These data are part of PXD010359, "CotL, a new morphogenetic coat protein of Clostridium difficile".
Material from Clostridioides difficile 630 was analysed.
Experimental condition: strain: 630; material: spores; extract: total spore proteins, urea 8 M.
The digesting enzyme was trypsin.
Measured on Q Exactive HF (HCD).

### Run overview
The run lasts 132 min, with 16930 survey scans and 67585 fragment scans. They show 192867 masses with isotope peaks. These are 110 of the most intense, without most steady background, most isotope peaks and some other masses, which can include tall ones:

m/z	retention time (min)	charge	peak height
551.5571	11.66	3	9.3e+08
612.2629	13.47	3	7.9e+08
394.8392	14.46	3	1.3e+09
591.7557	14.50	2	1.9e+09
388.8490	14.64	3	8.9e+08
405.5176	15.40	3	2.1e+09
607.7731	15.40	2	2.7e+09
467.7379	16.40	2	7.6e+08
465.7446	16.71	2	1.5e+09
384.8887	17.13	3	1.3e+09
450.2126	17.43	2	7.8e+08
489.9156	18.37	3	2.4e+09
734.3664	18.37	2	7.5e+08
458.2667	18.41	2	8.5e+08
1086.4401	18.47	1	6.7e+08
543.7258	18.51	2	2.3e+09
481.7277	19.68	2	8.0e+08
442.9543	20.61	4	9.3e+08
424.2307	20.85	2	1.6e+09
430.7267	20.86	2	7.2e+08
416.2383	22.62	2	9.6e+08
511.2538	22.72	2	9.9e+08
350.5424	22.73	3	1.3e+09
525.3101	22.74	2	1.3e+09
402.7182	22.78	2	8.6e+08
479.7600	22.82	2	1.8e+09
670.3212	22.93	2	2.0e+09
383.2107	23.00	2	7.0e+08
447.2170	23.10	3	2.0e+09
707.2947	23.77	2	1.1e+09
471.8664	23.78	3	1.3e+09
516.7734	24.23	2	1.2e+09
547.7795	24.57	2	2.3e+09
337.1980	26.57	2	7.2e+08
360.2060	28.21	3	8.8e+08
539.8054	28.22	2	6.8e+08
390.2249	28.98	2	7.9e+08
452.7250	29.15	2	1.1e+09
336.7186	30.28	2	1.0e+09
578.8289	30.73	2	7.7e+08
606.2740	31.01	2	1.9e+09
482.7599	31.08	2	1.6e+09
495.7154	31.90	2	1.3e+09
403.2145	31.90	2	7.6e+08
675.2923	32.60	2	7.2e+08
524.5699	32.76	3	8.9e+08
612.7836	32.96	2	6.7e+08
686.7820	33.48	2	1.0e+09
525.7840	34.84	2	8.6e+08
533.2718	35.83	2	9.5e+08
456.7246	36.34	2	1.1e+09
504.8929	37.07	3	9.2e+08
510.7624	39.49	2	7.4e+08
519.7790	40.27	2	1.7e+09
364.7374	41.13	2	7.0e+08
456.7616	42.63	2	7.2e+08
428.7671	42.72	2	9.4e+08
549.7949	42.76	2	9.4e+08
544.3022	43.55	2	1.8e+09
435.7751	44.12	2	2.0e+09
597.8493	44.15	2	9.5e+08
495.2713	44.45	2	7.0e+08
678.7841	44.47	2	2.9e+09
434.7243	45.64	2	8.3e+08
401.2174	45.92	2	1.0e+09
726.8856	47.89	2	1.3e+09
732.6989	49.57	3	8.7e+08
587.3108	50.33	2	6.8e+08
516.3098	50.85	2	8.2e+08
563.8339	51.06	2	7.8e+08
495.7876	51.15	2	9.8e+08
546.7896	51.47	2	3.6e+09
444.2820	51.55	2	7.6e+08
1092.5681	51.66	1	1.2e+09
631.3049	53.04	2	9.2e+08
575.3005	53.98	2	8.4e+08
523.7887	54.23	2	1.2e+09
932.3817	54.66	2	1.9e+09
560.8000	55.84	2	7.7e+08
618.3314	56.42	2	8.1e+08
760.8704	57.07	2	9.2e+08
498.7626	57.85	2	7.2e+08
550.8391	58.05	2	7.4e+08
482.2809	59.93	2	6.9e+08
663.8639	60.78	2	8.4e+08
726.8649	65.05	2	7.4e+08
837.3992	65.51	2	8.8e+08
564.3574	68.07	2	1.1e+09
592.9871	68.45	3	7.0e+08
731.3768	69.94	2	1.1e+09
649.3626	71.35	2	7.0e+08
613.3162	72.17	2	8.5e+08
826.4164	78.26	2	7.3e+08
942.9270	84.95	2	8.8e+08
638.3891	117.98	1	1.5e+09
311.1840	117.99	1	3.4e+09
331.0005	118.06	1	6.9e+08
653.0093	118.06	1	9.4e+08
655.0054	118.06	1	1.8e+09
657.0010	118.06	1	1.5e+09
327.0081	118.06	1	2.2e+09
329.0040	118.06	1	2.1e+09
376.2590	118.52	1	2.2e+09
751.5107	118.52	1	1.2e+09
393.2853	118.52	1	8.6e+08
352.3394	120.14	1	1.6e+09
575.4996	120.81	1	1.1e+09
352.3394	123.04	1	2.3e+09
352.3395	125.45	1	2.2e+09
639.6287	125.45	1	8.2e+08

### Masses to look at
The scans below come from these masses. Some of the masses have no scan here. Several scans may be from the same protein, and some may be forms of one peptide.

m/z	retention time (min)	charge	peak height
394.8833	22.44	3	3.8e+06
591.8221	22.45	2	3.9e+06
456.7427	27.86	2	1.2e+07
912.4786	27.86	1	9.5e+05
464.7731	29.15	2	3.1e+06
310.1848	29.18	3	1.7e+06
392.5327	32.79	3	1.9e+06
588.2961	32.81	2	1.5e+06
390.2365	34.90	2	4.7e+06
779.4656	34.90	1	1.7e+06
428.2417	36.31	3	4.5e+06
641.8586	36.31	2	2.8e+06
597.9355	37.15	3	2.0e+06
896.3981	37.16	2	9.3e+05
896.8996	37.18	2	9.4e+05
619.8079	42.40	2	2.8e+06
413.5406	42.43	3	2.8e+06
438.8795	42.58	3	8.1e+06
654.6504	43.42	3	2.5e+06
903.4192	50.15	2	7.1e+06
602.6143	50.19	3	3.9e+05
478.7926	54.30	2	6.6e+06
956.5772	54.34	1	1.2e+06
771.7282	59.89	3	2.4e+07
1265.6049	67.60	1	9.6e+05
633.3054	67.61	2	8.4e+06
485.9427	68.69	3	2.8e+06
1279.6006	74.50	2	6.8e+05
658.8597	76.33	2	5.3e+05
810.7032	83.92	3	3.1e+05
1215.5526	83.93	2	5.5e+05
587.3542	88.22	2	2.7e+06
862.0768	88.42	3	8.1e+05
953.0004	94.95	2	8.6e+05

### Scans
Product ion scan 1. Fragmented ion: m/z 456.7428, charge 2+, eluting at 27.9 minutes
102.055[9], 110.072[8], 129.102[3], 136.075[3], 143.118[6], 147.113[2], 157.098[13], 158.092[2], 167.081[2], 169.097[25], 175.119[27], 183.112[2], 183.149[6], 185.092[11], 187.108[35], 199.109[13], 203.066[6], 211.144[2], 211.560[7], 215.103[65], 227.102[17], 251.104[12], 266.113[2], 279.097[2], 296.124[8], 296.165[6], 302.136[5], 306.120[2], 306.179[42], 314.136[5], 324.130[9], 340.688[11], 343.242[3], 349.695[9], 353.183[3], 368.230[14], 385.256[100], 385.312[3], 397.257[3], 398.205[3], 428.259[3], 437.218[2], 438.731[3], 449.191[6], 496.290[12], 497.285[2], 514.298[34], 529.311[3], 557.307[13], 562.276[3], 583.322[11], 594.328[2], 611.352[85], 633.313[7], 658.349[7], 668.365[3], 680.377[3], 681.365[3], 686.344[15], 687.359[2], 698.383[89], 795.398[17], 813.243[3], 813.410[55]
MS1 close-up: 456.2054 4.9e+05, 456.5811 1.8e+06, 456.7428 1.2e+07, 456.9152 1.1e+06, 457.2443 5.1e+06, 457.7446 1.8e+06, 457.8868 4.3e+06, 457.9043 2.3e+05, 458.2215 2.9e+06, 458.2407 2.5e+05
Best hit: VDSPEPIR
Match probability: 99%
Runners-up: none
Fragment assignments:
| m/z | ion |
|---|---|
| 102.055 | imm(E) |
| 157.098 | int(SP-CO) |
| 158.092 | y1-NH3 |
| 167.081 | int(SP-H2O) |
| 175.119 | y1 |
| 183.149 | int(PI-CO) |
| 185.092 | int(SP) |
| 187.108 | a2 |
| 199.109 | int(PE-CO) |
| 203.066 | int(DS) |
| 211.144 | int(PI) |
| 215.103 | b2 |
| 227.102 | int(PE) |
| 296.124 | int(SPE-H2O) |
| 302.136 | b3 |
| 306.179 | y5²⁺ |
| 314.136 | int(SPE) |
| 340.688 | y6-H2O²⁺ |
| 349.695 | y6²⁺ |
| 368.230 | y3-NH3 |
| 385.256 | y3 |
| 398.205 | y7-H2O²⁺ |
| 496.290 | y4-H2O |
| 514.298 | y4 |
| 594.328 | y5-NH3 |
| 611.352 | y5 |
| 680.377 | y6-H2O |
| 698.383 | y6 |
| 795.398 | y7-H2O |
| 813.410 | y7 |

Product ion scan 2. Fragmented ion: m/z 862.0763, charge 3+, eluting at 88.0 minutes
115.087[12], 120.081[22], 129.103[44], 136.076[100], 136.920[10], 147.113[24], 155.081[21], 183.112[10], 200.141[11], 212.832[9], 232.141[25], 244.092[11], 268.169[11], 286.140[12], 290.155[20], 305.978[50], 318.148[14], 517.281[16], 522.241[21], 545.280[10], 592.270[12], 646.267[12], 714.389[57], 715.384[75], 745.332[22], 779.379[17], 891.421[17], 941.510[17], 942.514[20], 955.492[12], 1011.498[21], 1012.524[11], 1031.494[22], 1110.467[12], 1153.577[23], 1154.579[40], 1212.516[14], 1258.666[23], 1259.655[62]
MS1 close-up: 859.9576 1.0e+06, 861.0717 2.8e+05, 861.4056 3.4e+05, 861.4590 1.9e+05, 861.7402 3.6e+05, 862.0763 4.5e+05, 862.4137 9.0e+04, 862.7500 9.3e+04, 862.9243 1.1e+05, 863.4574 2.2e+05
Best hit: EFHTMVYSDTIPGYGGLPLGTN[Deamidated]GR selected as M+1
Match probability: 80%
Runners-up: none
Fragment assignments:
| m/z | ion |
|---|---|
| 120.081 | imm(F) |
| 136.076 | imm(Y) |
| 232.141 | y2 |
| 268.169 | int(IPG) |
| 318.148 | int(PGY) |
| 545.280 | int(PGYGGL) |
| 646.267 | b5 |
| 715.384 | y7 |
| 745.332 | b6 |
| 942.514 | y10 |
| 1110.467 | b9 |
| 1259.655 | y13 |

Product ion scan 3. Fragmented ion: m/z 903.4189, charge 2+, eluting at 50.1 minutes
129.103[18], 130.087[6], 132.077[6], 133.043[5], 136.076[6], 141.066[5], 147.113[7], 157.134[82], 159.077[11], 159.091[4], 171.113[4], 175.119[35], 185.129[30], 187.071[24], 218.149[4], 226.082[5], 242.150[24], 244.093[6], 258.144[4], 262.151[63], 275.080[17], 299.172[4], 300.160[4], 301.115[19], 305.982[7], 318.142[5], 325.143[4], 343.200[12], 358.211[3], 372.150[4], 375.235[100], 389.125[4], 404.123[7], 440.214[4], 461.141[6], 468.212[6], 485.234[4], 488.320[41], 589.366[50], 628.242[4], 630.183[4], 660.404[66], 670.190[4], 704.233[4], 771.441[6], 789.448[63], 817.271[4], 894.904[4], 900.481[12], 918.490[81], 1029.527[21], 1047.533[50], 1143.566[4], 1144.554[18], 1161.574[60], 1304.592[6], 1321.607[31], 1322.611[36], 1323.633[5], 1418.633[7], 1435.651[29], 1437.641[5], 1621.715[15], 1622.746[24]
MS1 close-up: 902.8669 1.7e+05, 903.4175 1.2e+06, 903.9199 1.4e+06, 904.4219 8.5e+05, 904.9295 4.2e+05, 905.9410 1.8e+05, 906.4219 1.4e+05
Best hit: AIGENC[Carbamidomethyl]NEEEATILSR
Match probability: 99%
Runners-up: none
Fragment assignments:
| m/z | ion |
|---|---|
| 133.043 | imm(C(cam)) |
| 157.134 | a2 |
| 159.077 | int(GE-CO) |
| 171.113 | int(IG) |
| 175.119 | y1 |
| 185.129 | b2 |
| 187.071 | int(GE) |
| 226.082 | int(EN-H2O) |
| 242.150 | b3 |
| 244.093 | int(EN) |
| 262.151 | y2 |
| 275.080 | int(NC[Carbamidomethyl]) |
| 301.115 | int(GEN) |
| 358.211 | y3-NH3 |
| 375.235 | y3 |
| 389.125 | int(NC[Carbamidomethyl]N) |
| 404.123 | int(ENC[Carbamidomethyl]) |
| 468.212 | b5-NH3 |
| 485.234 | b5 |
| 488.320 | y4 |
| 589.366 | y5 |
| 628.242 | b6-NH3 |
| 660.404 | y6 |
| 771.441 | y7-H2O |
| 789.448 | y7 |
| 894.904 | parent-NH3²⁺ |
| 900.481 | y8-H2O |
| 918.490 | y8 |
| 1029.527 | y9-H2O |
| 1047.533 | y9 |
| 1143.566 | y10-H2O |
| 1144.554 | y10-NH3 |
| 1161.574 | y10 |
| 1304.592 | y11-NH3 |
| 1321.607 | y11 |
| 1322.611 | y11 iso1 |
| 1418.633 | y12-NH3 |
| 1435.651 | y12 |
| 1621.715 | y14 |

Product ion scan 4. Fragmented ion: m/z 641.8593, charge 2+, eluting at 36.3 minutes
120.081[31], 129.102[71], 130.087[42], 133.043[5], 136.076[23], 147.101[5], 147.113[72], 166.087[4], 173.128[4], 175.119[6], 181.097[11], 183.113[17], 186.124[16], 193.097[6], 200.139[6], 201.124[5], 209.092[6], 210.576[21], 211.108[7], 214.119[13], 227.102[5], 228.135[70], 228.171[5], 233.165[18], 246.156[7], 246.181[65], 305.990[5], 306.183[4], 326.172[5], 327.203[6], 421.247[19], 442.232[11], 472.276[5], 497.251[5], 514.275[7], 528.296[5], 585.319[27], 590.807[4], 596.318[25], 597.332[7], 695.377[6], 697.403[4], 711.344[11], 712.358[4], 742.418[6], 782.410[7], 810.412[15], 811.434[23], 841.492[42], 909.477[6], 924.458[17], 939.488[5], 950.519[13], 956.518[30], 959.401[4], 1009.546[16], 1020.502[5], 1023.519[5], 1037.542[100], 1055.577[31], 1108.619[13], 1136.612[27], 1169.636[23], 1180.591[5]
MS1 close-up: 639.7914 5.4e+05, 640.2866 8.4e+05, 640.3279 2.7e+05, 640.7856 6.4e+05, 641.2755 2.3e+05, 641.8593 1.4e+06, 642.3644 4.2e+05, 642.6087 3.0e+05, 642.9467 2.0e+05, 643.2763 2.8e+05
Best hit: INVDVRNPEVK
Match probability: 99%
Runners-up: none
Fragment assignments:
| m/z | ion |
|---|---|
| 129.102 | y1-H2O |
| 130.087 | y1-NH3 |
| 147.113 | y1 |
| 186.124 | int(NV-CO) |
| 200.139 | a2 |
| 209.092 | int(PE-H2O) |
| 211.108 | b2-NH3 |
| 214.119 | int(NV) |
| 227.102 | int(PE) |
| 228.135 | b2 |
| 228.171 | y2-H2O |
| 246.181 | y2 |
| 326.172 | int(PEV) |
| 327.203 | b3 |
| 421.247 | y7²⁺ |
| 442.232 | b4 |
| 472.276 | y4 |
| 497.251 | int(RNPE) |
| 528.296 | y9²⁺ |
| 585.319 | y10²⁺ |
| 697.403 | b6 |
| 742.418 | y6 |
| 811.434 | b7 |
| 841.492 | y7 |
| 939.488 | y8-NH3 |
| 956.518 | y8 |
| 1009.546 | a9 |
| 1020.502 | b9-NH3 |
| 1037.542 | b9 |
| 1055.577 | y9 |
| 1108.619 | a10 |
| 1136.612 | b10 |
| 1169.636 | y10 |

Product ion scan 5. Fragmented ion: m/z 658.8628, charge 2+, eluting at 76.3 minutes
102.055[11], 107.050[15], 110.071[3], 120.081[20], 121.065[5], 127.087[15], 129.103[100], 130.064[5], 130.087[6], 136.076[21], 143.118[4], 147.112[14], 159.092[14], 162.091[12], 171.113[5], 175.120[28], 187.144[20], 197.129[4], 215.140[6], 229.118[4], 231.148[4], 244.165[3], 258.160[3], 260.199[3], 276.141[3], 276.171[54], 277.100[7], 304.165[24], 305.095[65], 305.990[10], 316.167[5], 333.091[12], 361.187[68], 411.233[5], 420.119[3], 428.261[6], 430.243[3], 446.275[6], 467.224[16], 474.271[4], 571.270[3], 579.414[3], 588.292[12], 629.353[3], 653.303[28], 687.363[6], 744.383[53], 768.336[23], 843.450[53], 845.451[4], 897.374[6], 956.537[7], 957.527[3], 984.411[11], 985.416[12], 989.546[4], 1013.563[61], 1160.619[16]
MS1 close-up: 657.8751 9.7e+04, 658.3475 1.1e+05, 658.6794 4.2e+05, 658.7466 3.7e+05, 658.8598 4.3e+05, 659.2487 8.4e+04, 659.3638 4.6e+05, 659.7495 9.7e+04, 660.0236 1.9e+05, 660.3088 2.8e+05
Best hit: [Carbamidomethyl]-VFGIVGVC[Carbamidomethyl]PGVR
Match probability: 85%
Runners-up: none
Fragment assignments:
| m/z | ion |
|---|---|
| 120.081 | imm(F) |
| 129.103 | a1 |
| 143.118 | int(GI-CO) |
| 171.113 | int(GI) |
| 175.120 | y1 |
| 276.171 | a2 |
| 304.165 | b2 |
| 361.187 | b3 |
| 411.233 | y4-NH3 |
| 428.261 | y4 |
| 446.275 | a4 |
| 474.271 | b4 |
| 571.270 | y5-NH3 |
| 588.292 | y5 |
| 687.363 | y6 |
| 744.383 | y7 |
| 843.450 | y8 |
| 956.537 | y9 |
| 1013.563 | y10 |
| 1160.619 | y11 |

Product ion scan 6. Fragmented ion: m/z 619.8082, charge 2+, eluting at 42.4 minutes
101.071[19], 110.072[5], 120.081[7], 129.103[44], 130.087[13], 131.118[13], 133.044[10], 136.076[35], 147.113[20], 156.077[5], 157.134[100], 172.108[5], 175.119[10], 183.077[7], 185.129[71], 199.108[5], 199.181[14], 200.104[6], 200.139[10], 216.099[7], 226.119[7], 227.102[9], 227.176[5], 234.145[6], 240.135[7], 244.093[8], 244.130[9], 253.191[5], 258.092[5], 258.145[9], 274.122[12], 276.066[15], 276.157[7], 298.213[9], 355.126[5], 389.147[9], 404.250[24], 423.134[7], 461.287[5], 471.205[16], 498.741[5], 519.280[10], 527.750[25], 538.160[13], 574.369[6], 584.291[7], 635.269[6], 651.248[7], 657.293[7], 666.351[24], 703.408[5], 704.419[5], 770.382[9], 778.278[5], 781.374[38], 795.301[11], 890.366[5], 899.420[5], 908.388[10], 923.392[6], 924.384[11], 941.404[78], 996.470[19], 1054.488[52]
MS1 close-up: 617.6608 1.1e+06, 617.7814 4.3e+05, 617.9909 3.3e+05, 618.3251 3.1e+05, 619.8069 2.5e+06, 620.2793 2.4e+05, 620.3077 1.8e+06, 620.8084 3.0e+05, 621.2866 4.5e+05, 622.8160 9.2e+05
Best hit: ALLC[Carbamidomethyl]DFDKEK
Match probability: 99%
Runners-up: none
Fragment assignments:
| m/z | ion |
|---|---|
| 120.081 | imm(F) |
| 129.103 | y1-H2O |
| 130.087 | y1-NH3 |
| 133.044 | imm(C(cam)) |
| 147.113 | y1 |
| 157.134 | a2 |
| 185.129 | b2 |
| 199.181 | int(LL-CO) |
| 227.176 | int(LL) |
| 244.130 | int(DK) |
| 258.145 | y2-H2O |
| 274.122 | int(LC[Carbamidomethyl]) |
| 276.066 | int(C[Carbamidomethyl]D) |
| 276.157 | y2 |
| 298.213 | b3 |
| 389.147 | int(LC[Carbamidomethyl]D) |
| 404.250 | y3 |
| 423.134 | int(C[Carbamidomethyl]DF) |
| 471.205 | y7²⁺ |
| 519.280 | y4 |
| 527.750 | y8²⁺ |
| 538.160 | int(C[Carbamidomethyl]DFD) |
| 584.291 | y9²⁺ |
| 666.351 | y5 |
| 781.374 | y6 |
| 923.392 | y7-H2O |
| 924.384 | y7-NH3 |
| 941.404 | y7 |
| 1054.488 | y8 |

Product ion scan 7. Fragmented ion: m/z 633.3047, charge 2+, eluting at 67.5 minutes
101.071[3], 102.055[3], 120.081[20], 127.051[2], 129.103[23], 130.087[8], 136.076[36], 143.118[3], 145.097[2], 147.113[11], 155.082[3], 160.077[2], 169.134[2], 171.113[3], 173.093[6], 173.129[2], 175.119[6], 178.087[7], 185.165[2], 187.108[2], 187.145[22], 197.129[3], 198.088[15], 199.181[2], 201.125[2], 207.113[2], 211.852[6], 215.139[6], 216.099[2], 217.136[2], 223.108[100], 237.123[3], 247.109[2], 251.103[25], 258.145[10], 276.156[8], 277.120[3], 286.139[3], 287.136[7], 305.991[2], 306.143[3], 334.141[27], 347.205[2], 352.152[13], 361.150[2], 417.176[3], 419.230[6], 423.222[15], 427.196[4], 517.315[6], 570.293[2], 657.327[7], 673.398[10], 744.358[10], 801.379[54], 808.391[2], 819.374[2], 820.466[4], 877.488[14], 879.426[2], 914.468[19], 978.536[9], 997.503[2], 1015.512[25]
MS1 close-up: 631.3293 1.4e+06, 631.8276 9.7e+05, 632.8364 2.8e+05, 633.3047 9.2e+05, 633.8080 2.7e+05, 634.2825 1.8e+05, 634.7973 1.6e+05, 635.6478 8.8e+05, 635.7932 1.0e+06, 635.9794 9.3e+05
Best hit: SYTLGSSFFEK
Match probability: 99%
Runners-up: none
Fragment assignments:
| m/z | ion |
|---|---|
| 102.055 | imm(E) |
| 120.081 | imm(F) |
| 129.103 | y1-H2O |
| 130.087 | y1-NH3 |
| 136.076 | imm(Y) |
| 143.118 | int(LG-CO) |
| 147.113 | y1 |
| 171.113 | int(LG) |
| 187.145 | int(TL-CO) |
| 197.129 | int(TL-H2O) |
| 215.139 | int(TL) |
| 223.108 | a2 |
| 251.103 | b2 |
| 258.145 | y2-H2O |
| 276.156 | y2 |
| 277.120 | int(FE) |
| 334.141 | b3-H2O |
| 352.152 | b3 |
| 423.222 | y3 |
| 570.293 | y4 |
| 657.327 | y5 |
| 744.358 | y6 |
| 801.379 | y7 |
| 914.468 | y8 |
| 997.503 | y9-H2O |
| 1015.512 | y9 |

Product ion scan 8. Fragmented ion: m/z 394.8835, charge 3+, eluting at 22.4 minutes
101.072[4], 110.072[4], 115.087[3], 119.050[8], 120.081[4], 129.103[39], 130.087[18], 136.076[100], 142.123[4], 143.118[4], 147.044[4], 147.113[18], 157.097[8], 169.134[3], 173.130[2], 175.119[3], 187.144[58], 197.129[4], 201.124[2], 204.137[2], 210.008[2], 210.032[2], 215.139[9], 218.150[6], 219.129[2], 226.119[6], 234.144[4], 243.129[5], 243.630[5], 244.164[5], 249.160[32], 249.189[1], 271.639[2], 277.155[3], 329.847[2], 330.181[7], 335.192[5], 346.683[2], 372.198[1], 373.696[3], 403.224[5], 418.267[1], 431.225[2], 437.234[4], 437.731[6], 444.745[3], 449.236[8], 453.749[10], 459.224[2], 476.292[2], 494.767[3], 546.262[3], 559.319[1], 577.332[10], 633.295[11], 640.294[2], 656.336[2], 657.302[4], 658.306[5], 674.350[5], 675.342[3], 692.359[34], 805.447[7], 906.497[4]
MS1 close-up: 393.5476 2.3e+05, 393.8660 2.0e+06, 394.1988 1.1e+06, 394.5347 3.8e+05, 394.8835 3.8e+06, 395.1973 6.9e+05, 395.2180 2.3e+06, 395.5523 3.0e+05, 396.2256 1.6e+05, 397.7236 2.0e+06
Best hit: YITIDKNTSK
Match probability: 99%
Runners-up: none
Fragment assignments:
| m/z | ion |
|---|---|
| 129.103 | y1-H2O |
| 130.087 | y1-NH3 |
| 136.076 | imm(Y) |
| 147.113 | y1 |
| 187.144 | int(IT-CO) |
| 197.129 | int(IT-H2O) |
| 215.139 | int(IT) |
| 234.144 | y2 |
| 249.160 | a2 |
| 277.155 | b2 |
| 335.192 | y3 |
| 346.683 | y6²⁺ |
| 403.224 | y7²⁺ |
| 431.225 | y4-H2O |
| 444.745 | y8-H2O²⁺ |
| 449.236 | y4 |
| 453.749 | y8²⁺ |
| 459.224 | int(DKNT) |
| 559.319 | y5-H2O |
| 577.332 | y5 |
| 674.350 | y6-H2O |
| 692.359 | y6 |
| 805.447 | y7 |
| 906.497 | y8 |

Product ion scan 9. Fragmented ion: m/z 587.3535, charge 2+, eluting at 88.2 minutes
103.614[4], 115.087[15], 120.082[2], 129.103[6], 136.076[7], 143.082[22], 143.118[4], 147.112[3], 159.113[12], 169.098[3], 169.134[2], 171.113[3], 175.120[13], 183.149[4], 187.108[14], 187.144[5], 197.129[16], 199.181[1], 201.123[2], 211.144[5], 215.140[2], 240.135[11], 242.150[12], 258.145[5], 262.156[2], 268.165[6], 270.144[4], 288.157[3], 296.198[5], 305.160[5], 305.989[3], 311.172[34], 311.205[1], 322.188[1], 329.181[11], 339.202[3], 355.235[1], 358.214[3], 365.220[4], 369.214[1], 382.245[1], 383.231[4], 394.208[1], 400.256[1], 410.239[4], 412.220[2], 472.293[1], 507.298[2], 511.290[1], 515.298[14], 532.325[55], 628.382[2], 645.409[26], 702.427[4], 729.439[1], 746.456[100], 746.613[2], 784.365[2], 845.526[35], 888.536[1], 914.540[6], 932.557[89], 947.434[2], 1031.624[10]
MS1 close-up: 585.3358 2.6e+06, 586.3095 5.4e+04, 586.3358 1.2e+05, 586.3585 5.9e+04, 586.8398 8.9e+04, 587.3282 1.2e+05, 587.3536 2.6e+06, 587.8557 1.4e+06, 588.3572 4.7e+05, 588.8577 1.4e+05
Best hit: AAVSVTLPLFR
Match probability: 99%
Runners-up: none
Fragment assignments:
| m/z | ion |
|---|---|
| 115.087 | a2 |
| 120.082 | imm(F) |
| 143.082 | b2 |
| 143.118 | int(AV-CO) |
| 159.113 | int(VS-CO) |
| 169.098 | int(VS-H2O) |
| 171.113 | int(AV) |
| 175.120 | y1 |
| 183.149 | int(LP-CO) |
| 187.108 | int(VS) |
| 187.144 | int(TL-CO) |
| 197.129 | int(TL-H2O) |
| 201.123 | int(VT) |
| 211.144 | int(LP) |
| 215.140 | int(TL) |
| 240.135 | int(AVS-H2O) |
| 242.150 | b3 |
| 258.145 | int(AVS) |
| 270.144 | int(SVT-H2O) |
| 288.157 | int(SVT) |
| 305.160 | y2-NH3 |
| 311.172 | b4-H2O |
| 322.188 | y2 |
| 329.181 | b4 |
| 358.214 | int(PLF) |
| 365.220 | y6-NH3²⁺ |
| 410.239 | b5-H2O |
| 511.290 | b6-H2O |
| 515.298 | y4-NH3 |
| 532.325 | y4 |
| 628.382 | y5-NH3 |
| 645.409 | y5 |
| 746.456 | y6 |
| 845.526 | y7 |
| 914.540 | y8-H2O |
| 932.557 | y8 |
| 1031.624 | y9 |

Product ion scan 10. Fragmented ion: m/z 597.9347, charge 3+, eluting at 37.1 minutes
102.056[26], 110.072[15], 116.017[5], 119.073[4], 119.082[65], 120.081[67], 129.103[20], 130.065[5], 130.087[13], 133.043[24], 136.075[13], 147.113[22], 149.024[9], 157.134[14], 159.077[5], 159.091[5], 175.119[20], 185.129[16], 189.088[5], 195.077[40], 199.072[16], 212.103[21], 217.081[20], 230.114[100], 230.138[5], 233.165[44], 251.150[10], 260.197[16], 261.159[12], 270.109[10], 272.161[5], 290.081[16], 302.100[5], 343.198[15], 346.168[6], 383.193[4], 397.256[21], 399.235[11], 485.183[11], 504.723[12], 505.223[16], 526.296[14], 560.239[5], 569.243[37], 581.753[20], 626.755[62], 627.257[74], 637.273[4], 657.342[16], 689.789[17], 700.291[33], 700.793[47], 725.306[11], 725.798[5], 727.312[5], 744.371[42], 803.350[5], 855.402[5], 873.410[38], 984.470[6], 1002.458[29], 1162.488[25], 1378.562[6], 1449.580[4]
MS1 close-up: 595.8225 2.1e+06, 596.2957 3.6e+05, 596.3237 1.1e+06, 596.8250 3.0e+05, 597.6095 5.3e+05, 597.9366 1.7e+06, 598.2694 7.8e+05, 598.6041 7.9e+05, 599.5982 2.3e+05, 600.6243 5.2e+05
Best hit: TQIASEC[Carbamidomethyl]EESMEHLK
Match probability: 99%
Runners-up: none
Fragment assignments:
| m/z | ion |
|---|---|
| 102.056 | imm(E) |
| 110.072 | imm(H) |
| 129.103 | y1-H2O |
| 130.087 | y1-NH3 |
| 133.043 | imm(C(cam)) |
| 147.113 | y1 |
| 212.103 | b2-H2O |
| 230.114 | b2 |
| 260.197 | y2 |
| 272.161 | int(IAS) |
| 343.198 | b3 |
| 397.256 | y3 |
| 485.183 | int(SMEH) |
| 526.296 | y4 |
| 581.753 | y9²⁺ |
| 657.342 | y5 |
| 689.789 | y11²⁺ |
| 725.306 | y12²⁺ |
| 744.371 | y6 |
| 855.402 | y7-H2O |
| 873.410 | y7 |
| 1002.458 | y8 |
| 1162.488 | y9 |
| 1378.562 | y11 |

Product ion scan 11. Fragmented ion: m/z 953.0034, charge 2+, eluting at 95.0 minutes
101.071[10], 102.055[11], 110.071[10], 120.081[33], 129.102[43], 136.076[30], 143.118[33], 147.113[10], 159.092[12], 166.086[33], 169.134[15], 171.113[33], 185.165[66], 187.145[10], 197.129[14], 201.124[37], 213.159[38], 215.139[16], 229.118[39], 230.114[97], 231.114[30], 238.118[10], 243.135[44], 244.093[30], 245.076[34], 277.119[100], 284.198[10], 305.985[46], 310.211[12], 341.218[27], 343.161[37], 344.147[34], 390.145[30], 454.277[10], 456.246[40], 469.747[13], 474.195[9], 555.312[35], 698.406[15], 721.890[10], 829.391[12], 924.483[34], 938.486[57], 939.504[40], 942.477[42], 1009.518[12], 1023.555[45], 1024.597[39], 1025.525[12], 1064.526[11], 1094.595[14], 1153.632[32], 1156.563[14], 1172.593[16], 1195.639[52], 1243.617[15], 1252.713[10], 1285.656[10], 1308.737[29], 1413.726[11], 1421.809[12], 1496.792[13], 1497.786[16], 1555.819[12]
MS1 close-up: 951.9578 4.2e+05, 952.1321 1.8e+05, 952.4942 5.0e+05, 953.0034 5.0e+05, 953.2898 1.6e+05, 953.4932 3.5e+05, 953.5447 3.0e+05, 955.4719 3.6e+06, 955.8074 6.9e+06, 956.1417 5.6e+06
Best hit: LVQDVIDKIEVEDIEF selected as M+1
Match probability: 99%
Runners-up: none
Fragment assignments:
| m/z | ion |
|---|---|
| 101.071 | imm(Q) |
| 102.055 | imm(E) |
| 120.081 | imm(F) |
| 166.086 | y1 |
| 185.165 | a2 |
| 213.159 | b2 |
| 277.119 | y2-H2O |
| 341.218 | b3 |
| 343.161 | int(VQD) |
| 344.147 | int(VED) |
| 456.246 | b4 |
| 555.312 | b5 |
| 1024.597 | b9 |
| 1252.713 | b11 |
| 1496.792 | b13 |
| 1497.786 | b13 iso1 |

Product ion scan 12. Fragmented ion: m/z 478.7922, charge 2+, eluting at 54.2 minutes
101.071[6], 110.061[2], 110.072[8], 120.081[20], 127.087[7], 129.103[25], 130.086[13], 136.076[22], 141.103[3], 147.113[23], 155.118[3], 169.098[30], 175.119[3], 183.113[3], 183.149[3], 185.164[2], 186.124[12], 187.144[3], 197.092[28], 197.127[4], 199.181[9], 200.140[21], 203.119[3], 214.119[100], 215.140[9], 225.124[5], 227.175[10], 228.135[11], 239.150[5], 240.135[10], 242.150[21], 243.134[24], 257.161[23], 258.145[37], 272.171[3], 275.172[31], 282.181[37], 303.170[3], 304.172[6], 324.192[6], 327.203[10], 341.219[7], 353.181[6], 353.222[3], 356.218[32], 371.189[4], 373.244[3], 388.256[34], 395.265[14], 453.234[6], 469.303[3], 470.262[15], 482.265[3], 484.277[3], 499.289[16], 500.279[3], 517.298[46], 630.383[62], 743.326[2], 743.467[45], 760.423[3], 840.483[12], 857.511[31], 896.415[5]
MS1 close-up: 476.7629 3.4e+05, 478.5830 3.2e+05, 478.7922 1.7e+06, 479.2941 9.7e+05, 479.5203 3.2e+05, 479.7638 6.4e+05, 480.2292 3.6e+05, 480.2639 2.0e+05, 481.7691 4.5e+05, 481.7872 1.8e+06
Best hit: VNILEIQK
Match probability: 99%
Runners-up: none
Fragment assignments:
| m/z | ion |
|---|---|
| 101.071 | imm(Q) |
| 129.103 | y1-H2O |
| 130.086 | y1-NH3 |
| 147.113 | y1 |
| 186.124 | a2 |
| 197.092 | b2-NH3 |
| 199.181 | int(IL-CO) |
| 200.140 | int(NI-CO) |
| 214.119 | b2 |
| 215.140 | int(LE-CO) |
| 225.124 | int(LE-H2O) |
| 227.175 | int(IL) |
| 228.135 | int(NI) |
| 242.150 | int(IQ) |
| 243.134 | int(LE) |
| 257.161 | y2-H2O |
| 258.145 | y2-NH3 |
| 275.172 | y2 |
| 327.203 | b3 |
| 341.219 | int(NIL) |
| 356.218 | int(ILE) |
| 388.256 | y3 |
| 469.303 | int(ILEI) |
| 470.262 | int(NILE) |
| 484.277 | int(LEIQ) |
| 499.289 | y4-H2O |
| 517.298 | y4 |
| 630.383 | y5 |
| 743.467 | y6 |
| 840.483 | y7-NH3 |
| 857.511 | y7 |

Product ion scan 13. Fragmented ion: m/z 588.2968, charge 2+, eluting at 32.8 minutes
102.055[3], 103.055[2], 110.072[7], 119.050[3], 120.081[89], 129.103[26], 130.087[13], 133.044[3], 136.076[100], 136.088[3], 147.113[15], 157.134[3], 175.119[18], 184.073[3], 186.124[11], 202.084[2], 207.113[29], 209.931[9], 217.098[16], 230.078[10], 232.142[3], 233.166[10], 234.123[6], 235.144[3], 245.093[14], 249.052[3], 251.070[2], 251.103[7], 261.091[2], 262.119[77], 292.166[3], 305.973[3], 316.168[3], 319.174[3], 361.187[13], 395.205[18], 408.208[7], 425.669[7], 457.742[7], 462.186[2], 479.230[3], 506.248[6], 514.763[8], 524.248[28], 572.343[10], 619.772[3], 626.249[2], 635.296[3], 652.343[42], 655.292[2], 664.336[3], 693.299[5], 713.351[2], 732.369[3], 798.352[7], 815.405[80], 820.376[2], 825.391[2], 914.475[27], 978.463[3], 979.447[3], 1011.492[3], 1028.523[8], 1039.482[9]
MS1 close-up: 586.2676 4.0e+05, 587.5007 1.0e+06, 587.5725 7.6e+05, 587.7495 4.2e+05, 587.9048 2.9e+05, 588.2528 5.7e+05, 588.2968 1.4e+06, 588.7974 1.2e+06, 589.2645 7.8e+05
Best hit: FNVYKEYGR
Match probability: 99%
Runners-up: none
Fragment assignments:
| m/z | ion |
|---|---|
| 102.055 | imm(E) |
| 120.081 | imm(F) |
| 136.076 | imm(Y) |
| 175.119 | y1 |
| 232.142 | y2 |
| 234.123 | a2 |
| 245.093 | b2-NH3 |
| 262.119 | b2 |
| 292.166 | int(YK) |
| 361.187 | b3 |
| 395.205 | y3 |
| 408.208 | y6²⁺ |
| 457.742 | y7²⁺ |
| 514.763 | y8²⁺ |
| 524.248 | b4 |
| 652.343 | b5 |
| 815.405 | y6 |
| 914.475 | y7 |
| 1011.492 | y8-NH3 |
| 1028.523 | y8 |

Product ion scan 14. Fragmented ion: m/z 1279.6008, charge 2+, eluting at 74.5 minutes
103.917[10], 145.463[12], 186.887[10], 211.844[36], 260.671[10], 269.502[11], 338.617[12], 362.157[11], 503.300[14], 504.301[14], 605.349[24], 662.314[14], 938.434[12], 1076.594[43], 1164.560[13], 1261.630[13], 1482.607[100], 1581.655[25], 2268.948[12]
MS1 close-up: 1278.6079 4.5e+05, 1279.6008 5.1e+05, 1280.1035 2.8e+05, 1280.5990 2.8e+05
Best hit: KIGTFETSIVPEEDC[Carbamidomethyl]C[Carbamidomethyl]SVFSPR
Match probability: 60%
Runners-up: none
Fragment assignments:
| m/z | ion |
|---|---|
| 605.349 | y5 |
| 1076.594 | b10 |
| 1482.607 | y12 |
| 1581.655 | y13 |

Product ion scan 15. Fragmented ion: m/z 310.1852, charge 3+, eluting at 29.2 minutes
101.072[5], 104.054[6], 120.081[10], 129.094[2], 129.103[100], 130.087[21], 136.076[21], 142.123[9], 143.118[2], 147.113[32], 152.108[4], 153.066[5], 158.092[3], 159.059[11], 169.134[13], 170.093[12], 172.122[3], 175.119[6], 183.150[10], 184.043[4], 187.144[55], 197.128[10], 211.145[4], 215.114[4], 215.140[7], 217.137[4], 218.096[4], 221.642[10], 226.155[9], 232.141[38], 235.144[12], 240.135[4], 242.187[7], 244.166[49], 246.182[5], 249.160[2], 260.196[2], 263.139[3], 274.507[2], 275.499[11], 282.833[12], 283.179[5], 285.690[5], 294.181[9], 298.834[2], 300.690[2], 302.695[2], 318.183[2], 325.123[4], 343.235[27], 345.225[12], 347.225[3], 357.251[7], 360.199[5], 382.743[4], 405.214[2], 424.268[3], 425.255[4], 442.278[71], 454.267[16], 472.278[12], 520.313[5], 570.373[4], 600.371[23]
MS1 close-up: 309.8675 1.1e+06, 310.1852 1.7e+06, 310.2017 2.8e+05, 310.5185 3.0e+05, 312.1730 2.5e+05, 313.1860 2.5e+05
Best hit: NMLKPIGR
Match probability: 99%
Runners-up: none
Fragment assignments:
| m/z | ion |
|---|---|
| 104.054 | imm(M) |
| 158.092 | y1-NH3 |
| 175.119 | y1 |
| 215.114 | y2-NH3 |
| 218.096 | a2 |
| 221.642 | y4²⁺ |
| 232.141 | y2 |
| 285.690 | y5²⁺ |
| 345.225 | y3 |
| 424.268 | y4-H2O |
| 425.255 | y4-NH3 |
| 442.278 | y4 |
| 570.373 | y5 |

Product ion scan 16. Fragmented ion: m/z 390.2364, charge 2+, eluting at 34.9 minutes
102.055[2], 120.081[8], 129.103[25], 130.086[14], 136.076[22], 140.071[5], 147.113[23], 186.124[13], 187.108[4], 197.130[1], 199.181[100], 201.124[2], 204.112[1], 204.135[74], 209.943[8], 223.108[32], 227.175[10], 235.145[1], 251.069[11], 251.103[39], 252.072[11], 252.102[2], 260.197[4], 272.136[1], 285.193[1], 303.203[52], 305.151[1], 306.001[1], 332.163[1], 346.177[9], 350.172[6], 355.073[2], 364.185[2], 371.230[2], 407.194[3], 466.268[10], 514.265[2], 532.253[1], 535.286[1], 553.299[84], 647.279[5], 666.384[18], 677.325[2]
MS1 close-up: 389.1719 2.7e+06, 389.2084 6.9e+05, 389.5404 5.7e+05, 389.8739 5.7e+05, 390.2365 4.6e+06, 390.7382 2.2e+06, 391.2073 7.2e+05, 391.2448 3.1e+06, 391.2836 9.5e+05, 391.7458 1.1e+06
Best hit: LISYVGK
Match probability: 99%
Runners-up: none
Fragment assignments:
| m/z | ion |
|---|---|
| 129.103 | y1-H2O |
| 130.086 | y1-NH3 |
| 136.076 | imm(Y) |
| 147.113 | y1 |
| 186.124 | y2-H2O |
| 187.108 | y2-NH3 |
| 199.181 | a2 |
| 201.124 | int(IS) |
| 204.135 | y2 |
| 223.108 | int(SY-CO) |
| 227.175 | b2 |
| 251.103 | int(SY) |
| 285.193 | y3-H2O |
| 303.203 | y3 |
| 332.163 | int(SYV-H2O) |
| 346.177 | int(ISY-H2O) |
| 350.172 | int(SYV) |
| 364.185 | int(ISY) |
| 407.194 | int(SYVG) |
| 466.268 | y4 |
| 535.286 | y5-H2O |
| 553.299 | y5 |
| 666.384 | y6 |

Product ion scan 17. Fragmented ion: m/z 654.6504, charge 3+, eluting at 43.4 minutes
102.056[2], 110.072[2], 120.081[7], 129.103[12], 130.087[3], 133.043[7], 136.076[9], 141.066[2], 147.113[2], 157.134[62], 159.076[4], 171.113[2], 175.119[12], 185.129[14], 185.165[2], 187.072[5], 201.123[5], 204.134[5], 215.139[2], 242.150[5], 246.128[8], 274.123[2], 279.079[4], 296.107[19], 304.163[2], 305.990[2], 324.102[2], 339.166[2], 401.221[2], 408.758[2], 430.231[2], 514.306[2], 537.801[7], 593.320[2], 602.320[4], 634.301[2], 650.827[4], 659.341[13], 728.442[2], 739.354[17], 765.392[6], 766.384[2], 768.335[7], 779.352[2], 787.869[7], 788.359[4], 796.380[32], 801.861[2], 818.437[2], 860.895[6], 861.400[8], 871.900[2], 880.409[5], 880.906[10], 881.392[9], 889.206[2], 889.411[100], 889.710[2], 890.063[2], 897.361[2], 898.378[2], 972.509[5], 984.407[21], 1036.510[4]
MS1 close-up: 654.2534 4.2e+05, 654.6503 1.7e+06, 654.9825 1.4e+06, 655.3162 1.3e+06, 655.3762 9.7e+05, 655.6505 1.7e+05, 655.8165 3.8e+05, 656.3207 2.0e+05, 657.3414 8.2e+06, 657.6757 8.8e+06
Relative to scan 3, the neutral mass is about 156.11 Da heavier. The peaks in common include that scan's b2, b3 and y1.
Best hit: AIGENC[Carbamidomethyl]NEEEATILSRR
Match probability: 99%
Runners-up: none
Fragment assignments:
| m/z | ion |
|---|---|
| 102.056 | imm(E) |
| 133.043 | imm(C(cam)) |
| 157.134 | a2 |
| 159.076 | int(GE-CO) |
| 171.113 | int(IG) |
| 175.119 | y1 |
| 185.129 | b2 |
| 187.072 | int(GE) |
| 201.123 | int(LS) |
| 215.139 | int(TI) |
| 242.150 | b3 |
| 401.221 | y3-NH3 |
| 408.758 | y7²⁺ |
| 514.306 | y4-NH3 |
| 537.801 | y9²⁺ |
| 593.320 | y10-H2O²⁺ |
| 602.320 | y10²⁺ |
| 650.827 | y11-NH3²⁺ |
| 659.341 | y11²⁺ |
| 728.442 | y6-NH3 |
| 739.354 | y12²⁺ |
| 787.869 | y13-NH3²⁺ |
| 796.380 | y13²⁺ |
| 860.895 | y14²⁺ |
| 861.400 | y14²⁺ iso1 |
| 880.409 | y15-H2O²⁺ |
| 880.906 | y15-NH3²⁺ |
| 889.411 | y15²⁺ |

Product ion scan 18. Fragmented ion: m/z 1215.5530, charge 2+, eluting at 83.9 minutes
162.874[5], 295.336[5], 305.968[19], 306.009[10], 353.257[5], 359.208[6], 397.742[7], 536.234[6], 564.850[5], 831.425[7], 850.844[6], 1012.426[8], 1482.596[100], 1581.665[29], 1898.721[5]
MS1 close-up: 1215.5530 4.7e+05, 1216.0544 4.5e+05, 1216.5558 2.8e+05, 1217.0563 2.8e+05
Best hit: IGTFETSIVPEEDC[Carbamidomethyl]C[Carbamidomethyl]SVFSPR
Match probability: 60%
Runners-up: none
Fragment assignments:
| m/z | ion |
|---|---|
| 359.208 | y3 |
| 831.425 | b8-H2O |
| 1012.426 | y8 |
| 1482.596 | y12 |
| 1581.665 | y13 |

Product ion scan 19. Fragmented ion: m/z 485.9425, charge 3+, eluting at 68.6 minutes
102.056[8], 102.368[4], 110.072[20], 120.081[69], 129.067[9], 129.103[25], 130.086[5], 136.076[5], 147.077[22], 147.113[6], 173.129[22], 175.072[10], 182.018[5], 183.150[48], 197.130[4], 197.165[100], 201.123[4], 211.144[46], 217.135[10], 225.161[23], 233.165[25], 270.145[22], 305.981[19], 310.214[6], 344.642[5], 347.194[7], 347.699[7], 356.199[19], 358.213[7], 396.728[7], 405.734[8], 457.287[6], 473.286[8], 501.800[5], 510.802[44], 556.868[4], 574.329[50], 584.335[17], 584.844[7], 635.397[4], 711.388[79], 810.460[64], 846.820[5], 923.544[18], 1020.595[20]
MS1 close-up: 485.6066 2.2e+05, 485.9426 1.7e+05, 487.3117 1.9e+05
Best hit: SSIFPIVHTLNAR selected as M+1
Match probability: 99%
Runners-up: none
Fragment assignments:
| m/z | ion |
|---|---|
| 110.072 | imm(H) |
| 120.081 | imm(F) |
| 147.077 | a2 |
| 173.129 | int(SI-CO) |
| 175.072 | b2 |
| 183.150 | int(PI-CO) |
| 201.123 | int(SI) |
| 211.144 | int(PI) |
| 270.145 | b3-H2O |
| 310.214 | int(PIV) |
| 347.194 | y6-H2O²⁺ |
| 347.699 | y6-H2O²⁺ iso1 |
| 356.199 | y6²⁺ |
| 358.213 | int(IFP) |
| 396.728 | y7-H2O²⁺ |
| 405.734 | y7²⁺ |
| 473.286 | y4 |
| 501.800 | y9-H2O²⁺ |
| 510.802 | y9²⁺ |
| 574.329 | y5 |
| 584.335 | y10²⁺ |
| 711.388 | y6 |
| 810.460 | y7 |
| 923.544 | y8 |
| 1020.595 | y9 |

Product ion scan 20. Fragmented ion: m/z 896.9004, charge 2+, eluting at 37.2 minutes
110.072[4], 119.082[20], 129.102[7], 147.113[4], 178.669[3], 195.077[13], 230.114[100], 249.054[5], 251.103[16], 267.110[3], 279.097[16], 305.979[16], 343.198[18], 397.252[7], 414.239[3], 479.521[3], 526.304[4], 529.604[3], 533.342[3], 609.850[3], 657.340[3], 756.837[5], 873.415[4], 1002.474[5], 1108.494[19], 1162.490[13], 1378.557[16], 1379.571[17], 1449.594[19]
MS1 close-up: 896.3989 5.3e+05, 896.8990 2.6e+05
Best hit: TQIASEC[Carbamidomethyl]EESMEHLK selected as M+1
Match probability: 99%
Runners-up: none
Fragment assignments:
| m/z | ion |
|---|---|
| 110.072 | imm(H) |
| 129.102 | y1-H2O |
| 147.113 | y1 |
| 230.114 | b2 |
| 267.110 | int(EH) |
| 343.198 | b3 |
| 397.252 | y3 |
| 414.239 | b4 |
| 526.304 | y4 |
| 657.340 | y5 |
| 873.415 | y7 |
| 1002.474 | y8 |
| 1162.490 | y9 |
| 1378.557 | y11 |
| 1379.571 | y11 iso1 |
| 1449.594 | y12 |

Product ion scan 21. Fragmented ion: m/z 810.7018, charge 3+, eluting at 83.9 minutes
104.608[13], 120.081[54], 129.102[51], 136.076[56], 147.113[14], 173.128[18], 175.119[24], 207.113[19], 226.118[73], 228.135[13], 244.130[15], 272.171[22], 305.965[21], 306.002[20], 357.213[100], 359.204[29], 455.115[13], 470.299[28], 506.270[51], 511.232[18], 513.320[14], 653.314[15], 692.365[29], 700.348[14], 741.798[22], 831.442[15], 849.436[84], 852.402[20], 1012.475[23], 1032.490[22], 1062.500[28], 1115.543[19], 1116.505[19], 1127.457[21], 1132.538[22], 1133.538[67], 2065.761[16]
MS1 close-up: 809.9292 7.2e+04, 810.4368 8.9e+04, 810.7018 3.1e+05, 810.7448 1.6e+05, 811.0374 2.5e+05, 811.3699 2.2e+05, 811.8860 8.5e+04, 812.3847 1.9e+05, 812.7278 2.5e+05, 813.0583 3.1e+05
Best hit: IGTFETSIVPEEDC[Carbamidomethyl]C[Carbamidomethyl]SVFSPR
Match probability: 90%
Runners-up: none
Fragment assignments:
| m/z | ion |
|---|---|
| 120.081 | imm(F) |
| 175.119 | y1 |
| 272.171 | y2 |
| 359.204 | y3 |
| 506.270 | y4 |
| 692.365 | y6 |
| 741.798 | y12²⁺ |
| 849.436 | b8 |
| 852.402 | y7 |
| 1127.457 | y9 |

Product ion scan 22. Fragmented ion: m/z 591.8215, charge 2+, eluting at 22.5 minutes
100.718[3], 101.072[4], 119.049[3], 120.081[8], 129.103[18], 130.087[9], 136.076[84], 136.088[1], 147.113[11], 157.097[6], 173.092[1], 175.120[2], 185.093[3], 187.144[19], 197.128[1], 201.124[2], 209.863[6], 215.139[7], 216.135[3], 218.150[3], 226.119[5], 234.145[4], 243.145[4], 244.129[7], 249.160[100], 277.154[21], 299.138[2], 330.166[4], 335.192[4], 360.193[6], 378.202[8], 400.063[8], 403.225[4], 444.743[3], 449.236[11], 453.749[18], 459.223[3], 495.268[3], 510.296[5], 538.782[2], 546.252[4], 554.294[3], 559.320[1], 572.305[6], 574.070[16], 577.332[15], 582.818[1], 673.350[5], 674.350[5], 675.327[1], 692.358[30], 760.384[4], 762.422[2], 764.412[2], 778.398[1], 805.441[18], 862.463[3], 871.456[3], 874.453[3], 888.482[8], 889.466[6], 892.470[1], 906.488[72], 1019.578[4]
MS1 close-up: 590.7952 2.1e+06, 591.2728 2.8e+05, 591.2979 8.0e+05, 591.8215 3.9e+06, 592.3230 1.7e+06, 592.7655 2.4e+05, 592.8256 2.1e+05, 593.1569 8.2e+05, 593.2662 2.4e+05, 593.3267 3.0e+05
The same neutral mass as scan 8, at another charge and at about the same time. The peaks in common include that scan's y3, y4, y5, y6, y7, y7²⁺, y8 and y8²⁺.
Best hit: YITIDKNTSK
Match probability: 99%
Runners-up: none
Fragment assignments:
| m/z | ion |
|---|---|
| 129.103 | y1-H2O |
| 130.087 | y1-NH3 |
| 136.076 | imm(Y) |
| 147.113 | y1 |
| 187.144 | int(IT-CO) |
| 197.128 | int(IT-H2O) |
| 215.139 | int(IT) |
| 216.135 | y2-H2O |
| 234.145 | y2 |
| 243.145 | int(KN) |
| 244.129 | int(DK) |
| 249.160 | a2 |
| 277.154 | b2 |
| 330.166 | int(TID) |
| 335.192 | y3 |
| 360.193 | b3-H2O |
| 378.202 | b3 |
| 403.225 | y7²⁺ |
| 444.743 | y8-H2O²⁺ |
| 449.236 | y4 |
| 453.749 | y8²⁺ |
| 459.223 | int(DKNT) |
| 510.296 | y9²⁺ |
| 559.320 | y5-H2O |
| 577.332 | y5 |
| 582.818 | parent-H2O²⁺ |
| 674.350 | y6-H2O |
| 675.327 | y6-NH3 |
| 692.358 | y6 |
| 805.441 | y7 |
| 888.482 | y8-H2O |
| 889.466 | y8-NH3 |
| 906.488 | y8 |
| 1019.578 | y9 |

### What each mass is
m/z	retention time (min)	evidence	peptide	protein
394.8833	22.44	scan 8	YITIDKNTSK	Transcriptional regulator, IclR family (Q184J6)
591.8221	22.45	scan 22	YITIDKNTSK	Transcriptional regulator, IclR family (Q184J6)
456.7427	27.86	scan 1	VDSPEPIR	Transcriptional regulator, IclR family (Q184J6)
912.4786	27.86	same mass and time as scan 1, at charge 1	VDSPEPIR	Transcriptional regulator, IclR family (Q184J6)
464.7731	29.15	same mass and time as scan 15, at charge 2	NMLKPIGR	thiI
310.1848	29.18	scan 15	NMLKPIGR	thiI
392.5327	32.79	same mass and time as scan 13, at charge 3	FNVYKEYGR	thiI
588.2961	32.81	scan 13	FNVYKEYGR	thiI
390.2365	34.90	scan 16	LISYVGK	Transcriptional regulator, IclR family (Q184J6)
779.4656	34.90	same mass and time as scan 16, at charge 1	LISYVGK	Transcriptional regulator, IclR family (Q184J6)
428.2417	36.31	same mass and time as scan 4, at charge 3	INVDVRNPEVK	thiI
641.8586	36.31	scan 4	INVDVRNPEVK	thiI
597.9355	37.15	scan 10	TQIASEC[Carbamidomethyl]EESMEHLK	Transcriptional regulator, IclR family (Q184J6)
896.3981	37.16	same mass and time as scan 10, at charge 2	TQIASEC[Carbamidomethyl]EESMEHLK	Transcriptional regulator, IclR family (Q184J6)
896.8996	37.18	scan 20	TQIASEC[Carbamidomethyl]EESMEHLK selected as M+1	Transcriptional regulator, IclR family (Q184J6)
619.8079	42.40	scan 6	ALLC[Carbamidomethyl]DFDKEK	Transcriptional regulator, IclR family (Q184J6)
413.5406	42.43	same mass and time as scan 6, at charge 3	ALLC[Carbamidomethyl]DFDKEK	Transcriptional regulator, IclR family (Q184J6)
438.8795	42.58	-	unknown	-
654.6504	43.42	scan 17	AIGENC[Carbamidomethyl]NEEEATILSRR	thiI
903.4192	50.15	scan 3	AIGENC[Carbamidomethyl]NEEEATILSR	thiI
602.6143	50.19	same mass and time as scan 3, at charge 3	AIGENC[Carbamidomethyl]NEEEATILSR	thiI
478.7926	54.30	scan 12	VNILEIQK	thiI
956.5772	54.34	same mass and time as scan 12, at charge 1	VNILEIQK	thiI
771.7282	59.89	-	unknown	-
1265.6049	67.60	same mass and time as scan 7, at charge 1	SYTLGSSFFEK	Transcriptional regulator, IclR family (Q184J6)
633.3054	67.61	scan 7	SYTLGSSFFEK	Transcriptional regulator, IclR family (Q184J6)
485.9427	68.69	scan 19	SSIFPIVHTLNAR selected as M+1	Transcriptional regulator, IclR family (Q184J6)
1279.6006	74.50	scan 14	KIGTFETSIVPEEDC[Carbamidomethyl]C[Carbamidomethyl]SVFSPR (uncertain)	thiI, if the peptide is right
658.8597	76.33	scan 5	[Carbamidomethyl]-VFGIVGVC[Carbamidomethyl]PGVR	thiI
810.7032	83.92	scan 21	IGTFETSIVPEEDC[Carbamidomethyl]C[Carbamidomethyl]SVFSPR	thiI
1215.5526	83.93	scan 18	IGTFETSIVPEEDC[Carbamidomethyl]C[Carbamidomethyl]SVFSPR (uncertain)	thiI, if the peptide is right
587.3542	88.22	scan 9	AAVSVTLPLFR	Transcriptional regulator, IclR family (Q184J6)
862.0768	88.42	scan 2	EFHTMVYSDTIPGYGGLPLGTN[Deamidated]GR selected as M+1 (uncertain)	thiI, if the peptide is right
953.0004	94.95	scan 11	LVQDVIDKIEVEDIEF selected as M+1	thiI

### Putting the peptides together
- Scans 1, 6, 7, 8, 9, 10, 16, 19, 20 and 22: 8 peptides of Transcriptional regulator, IclR family (CD630_30050, Q184J6). These scans cover residues 40-52, 54-63, 70-80, 118-132, 144-153, 186-200 and 214-224 of its 258 residues.
- Scans 3, 4, 5, 11, 12, 13, 15, 17 and 21: 9 peptides of Probable tRNA sulfurtransferase (thiI, Q189U8). These scans cover residues 33-49, 69-80, 141-151, 244-268, 333-353 and 376-391 of its 391 residues. Scans 2, 14 and 18 may belong here too.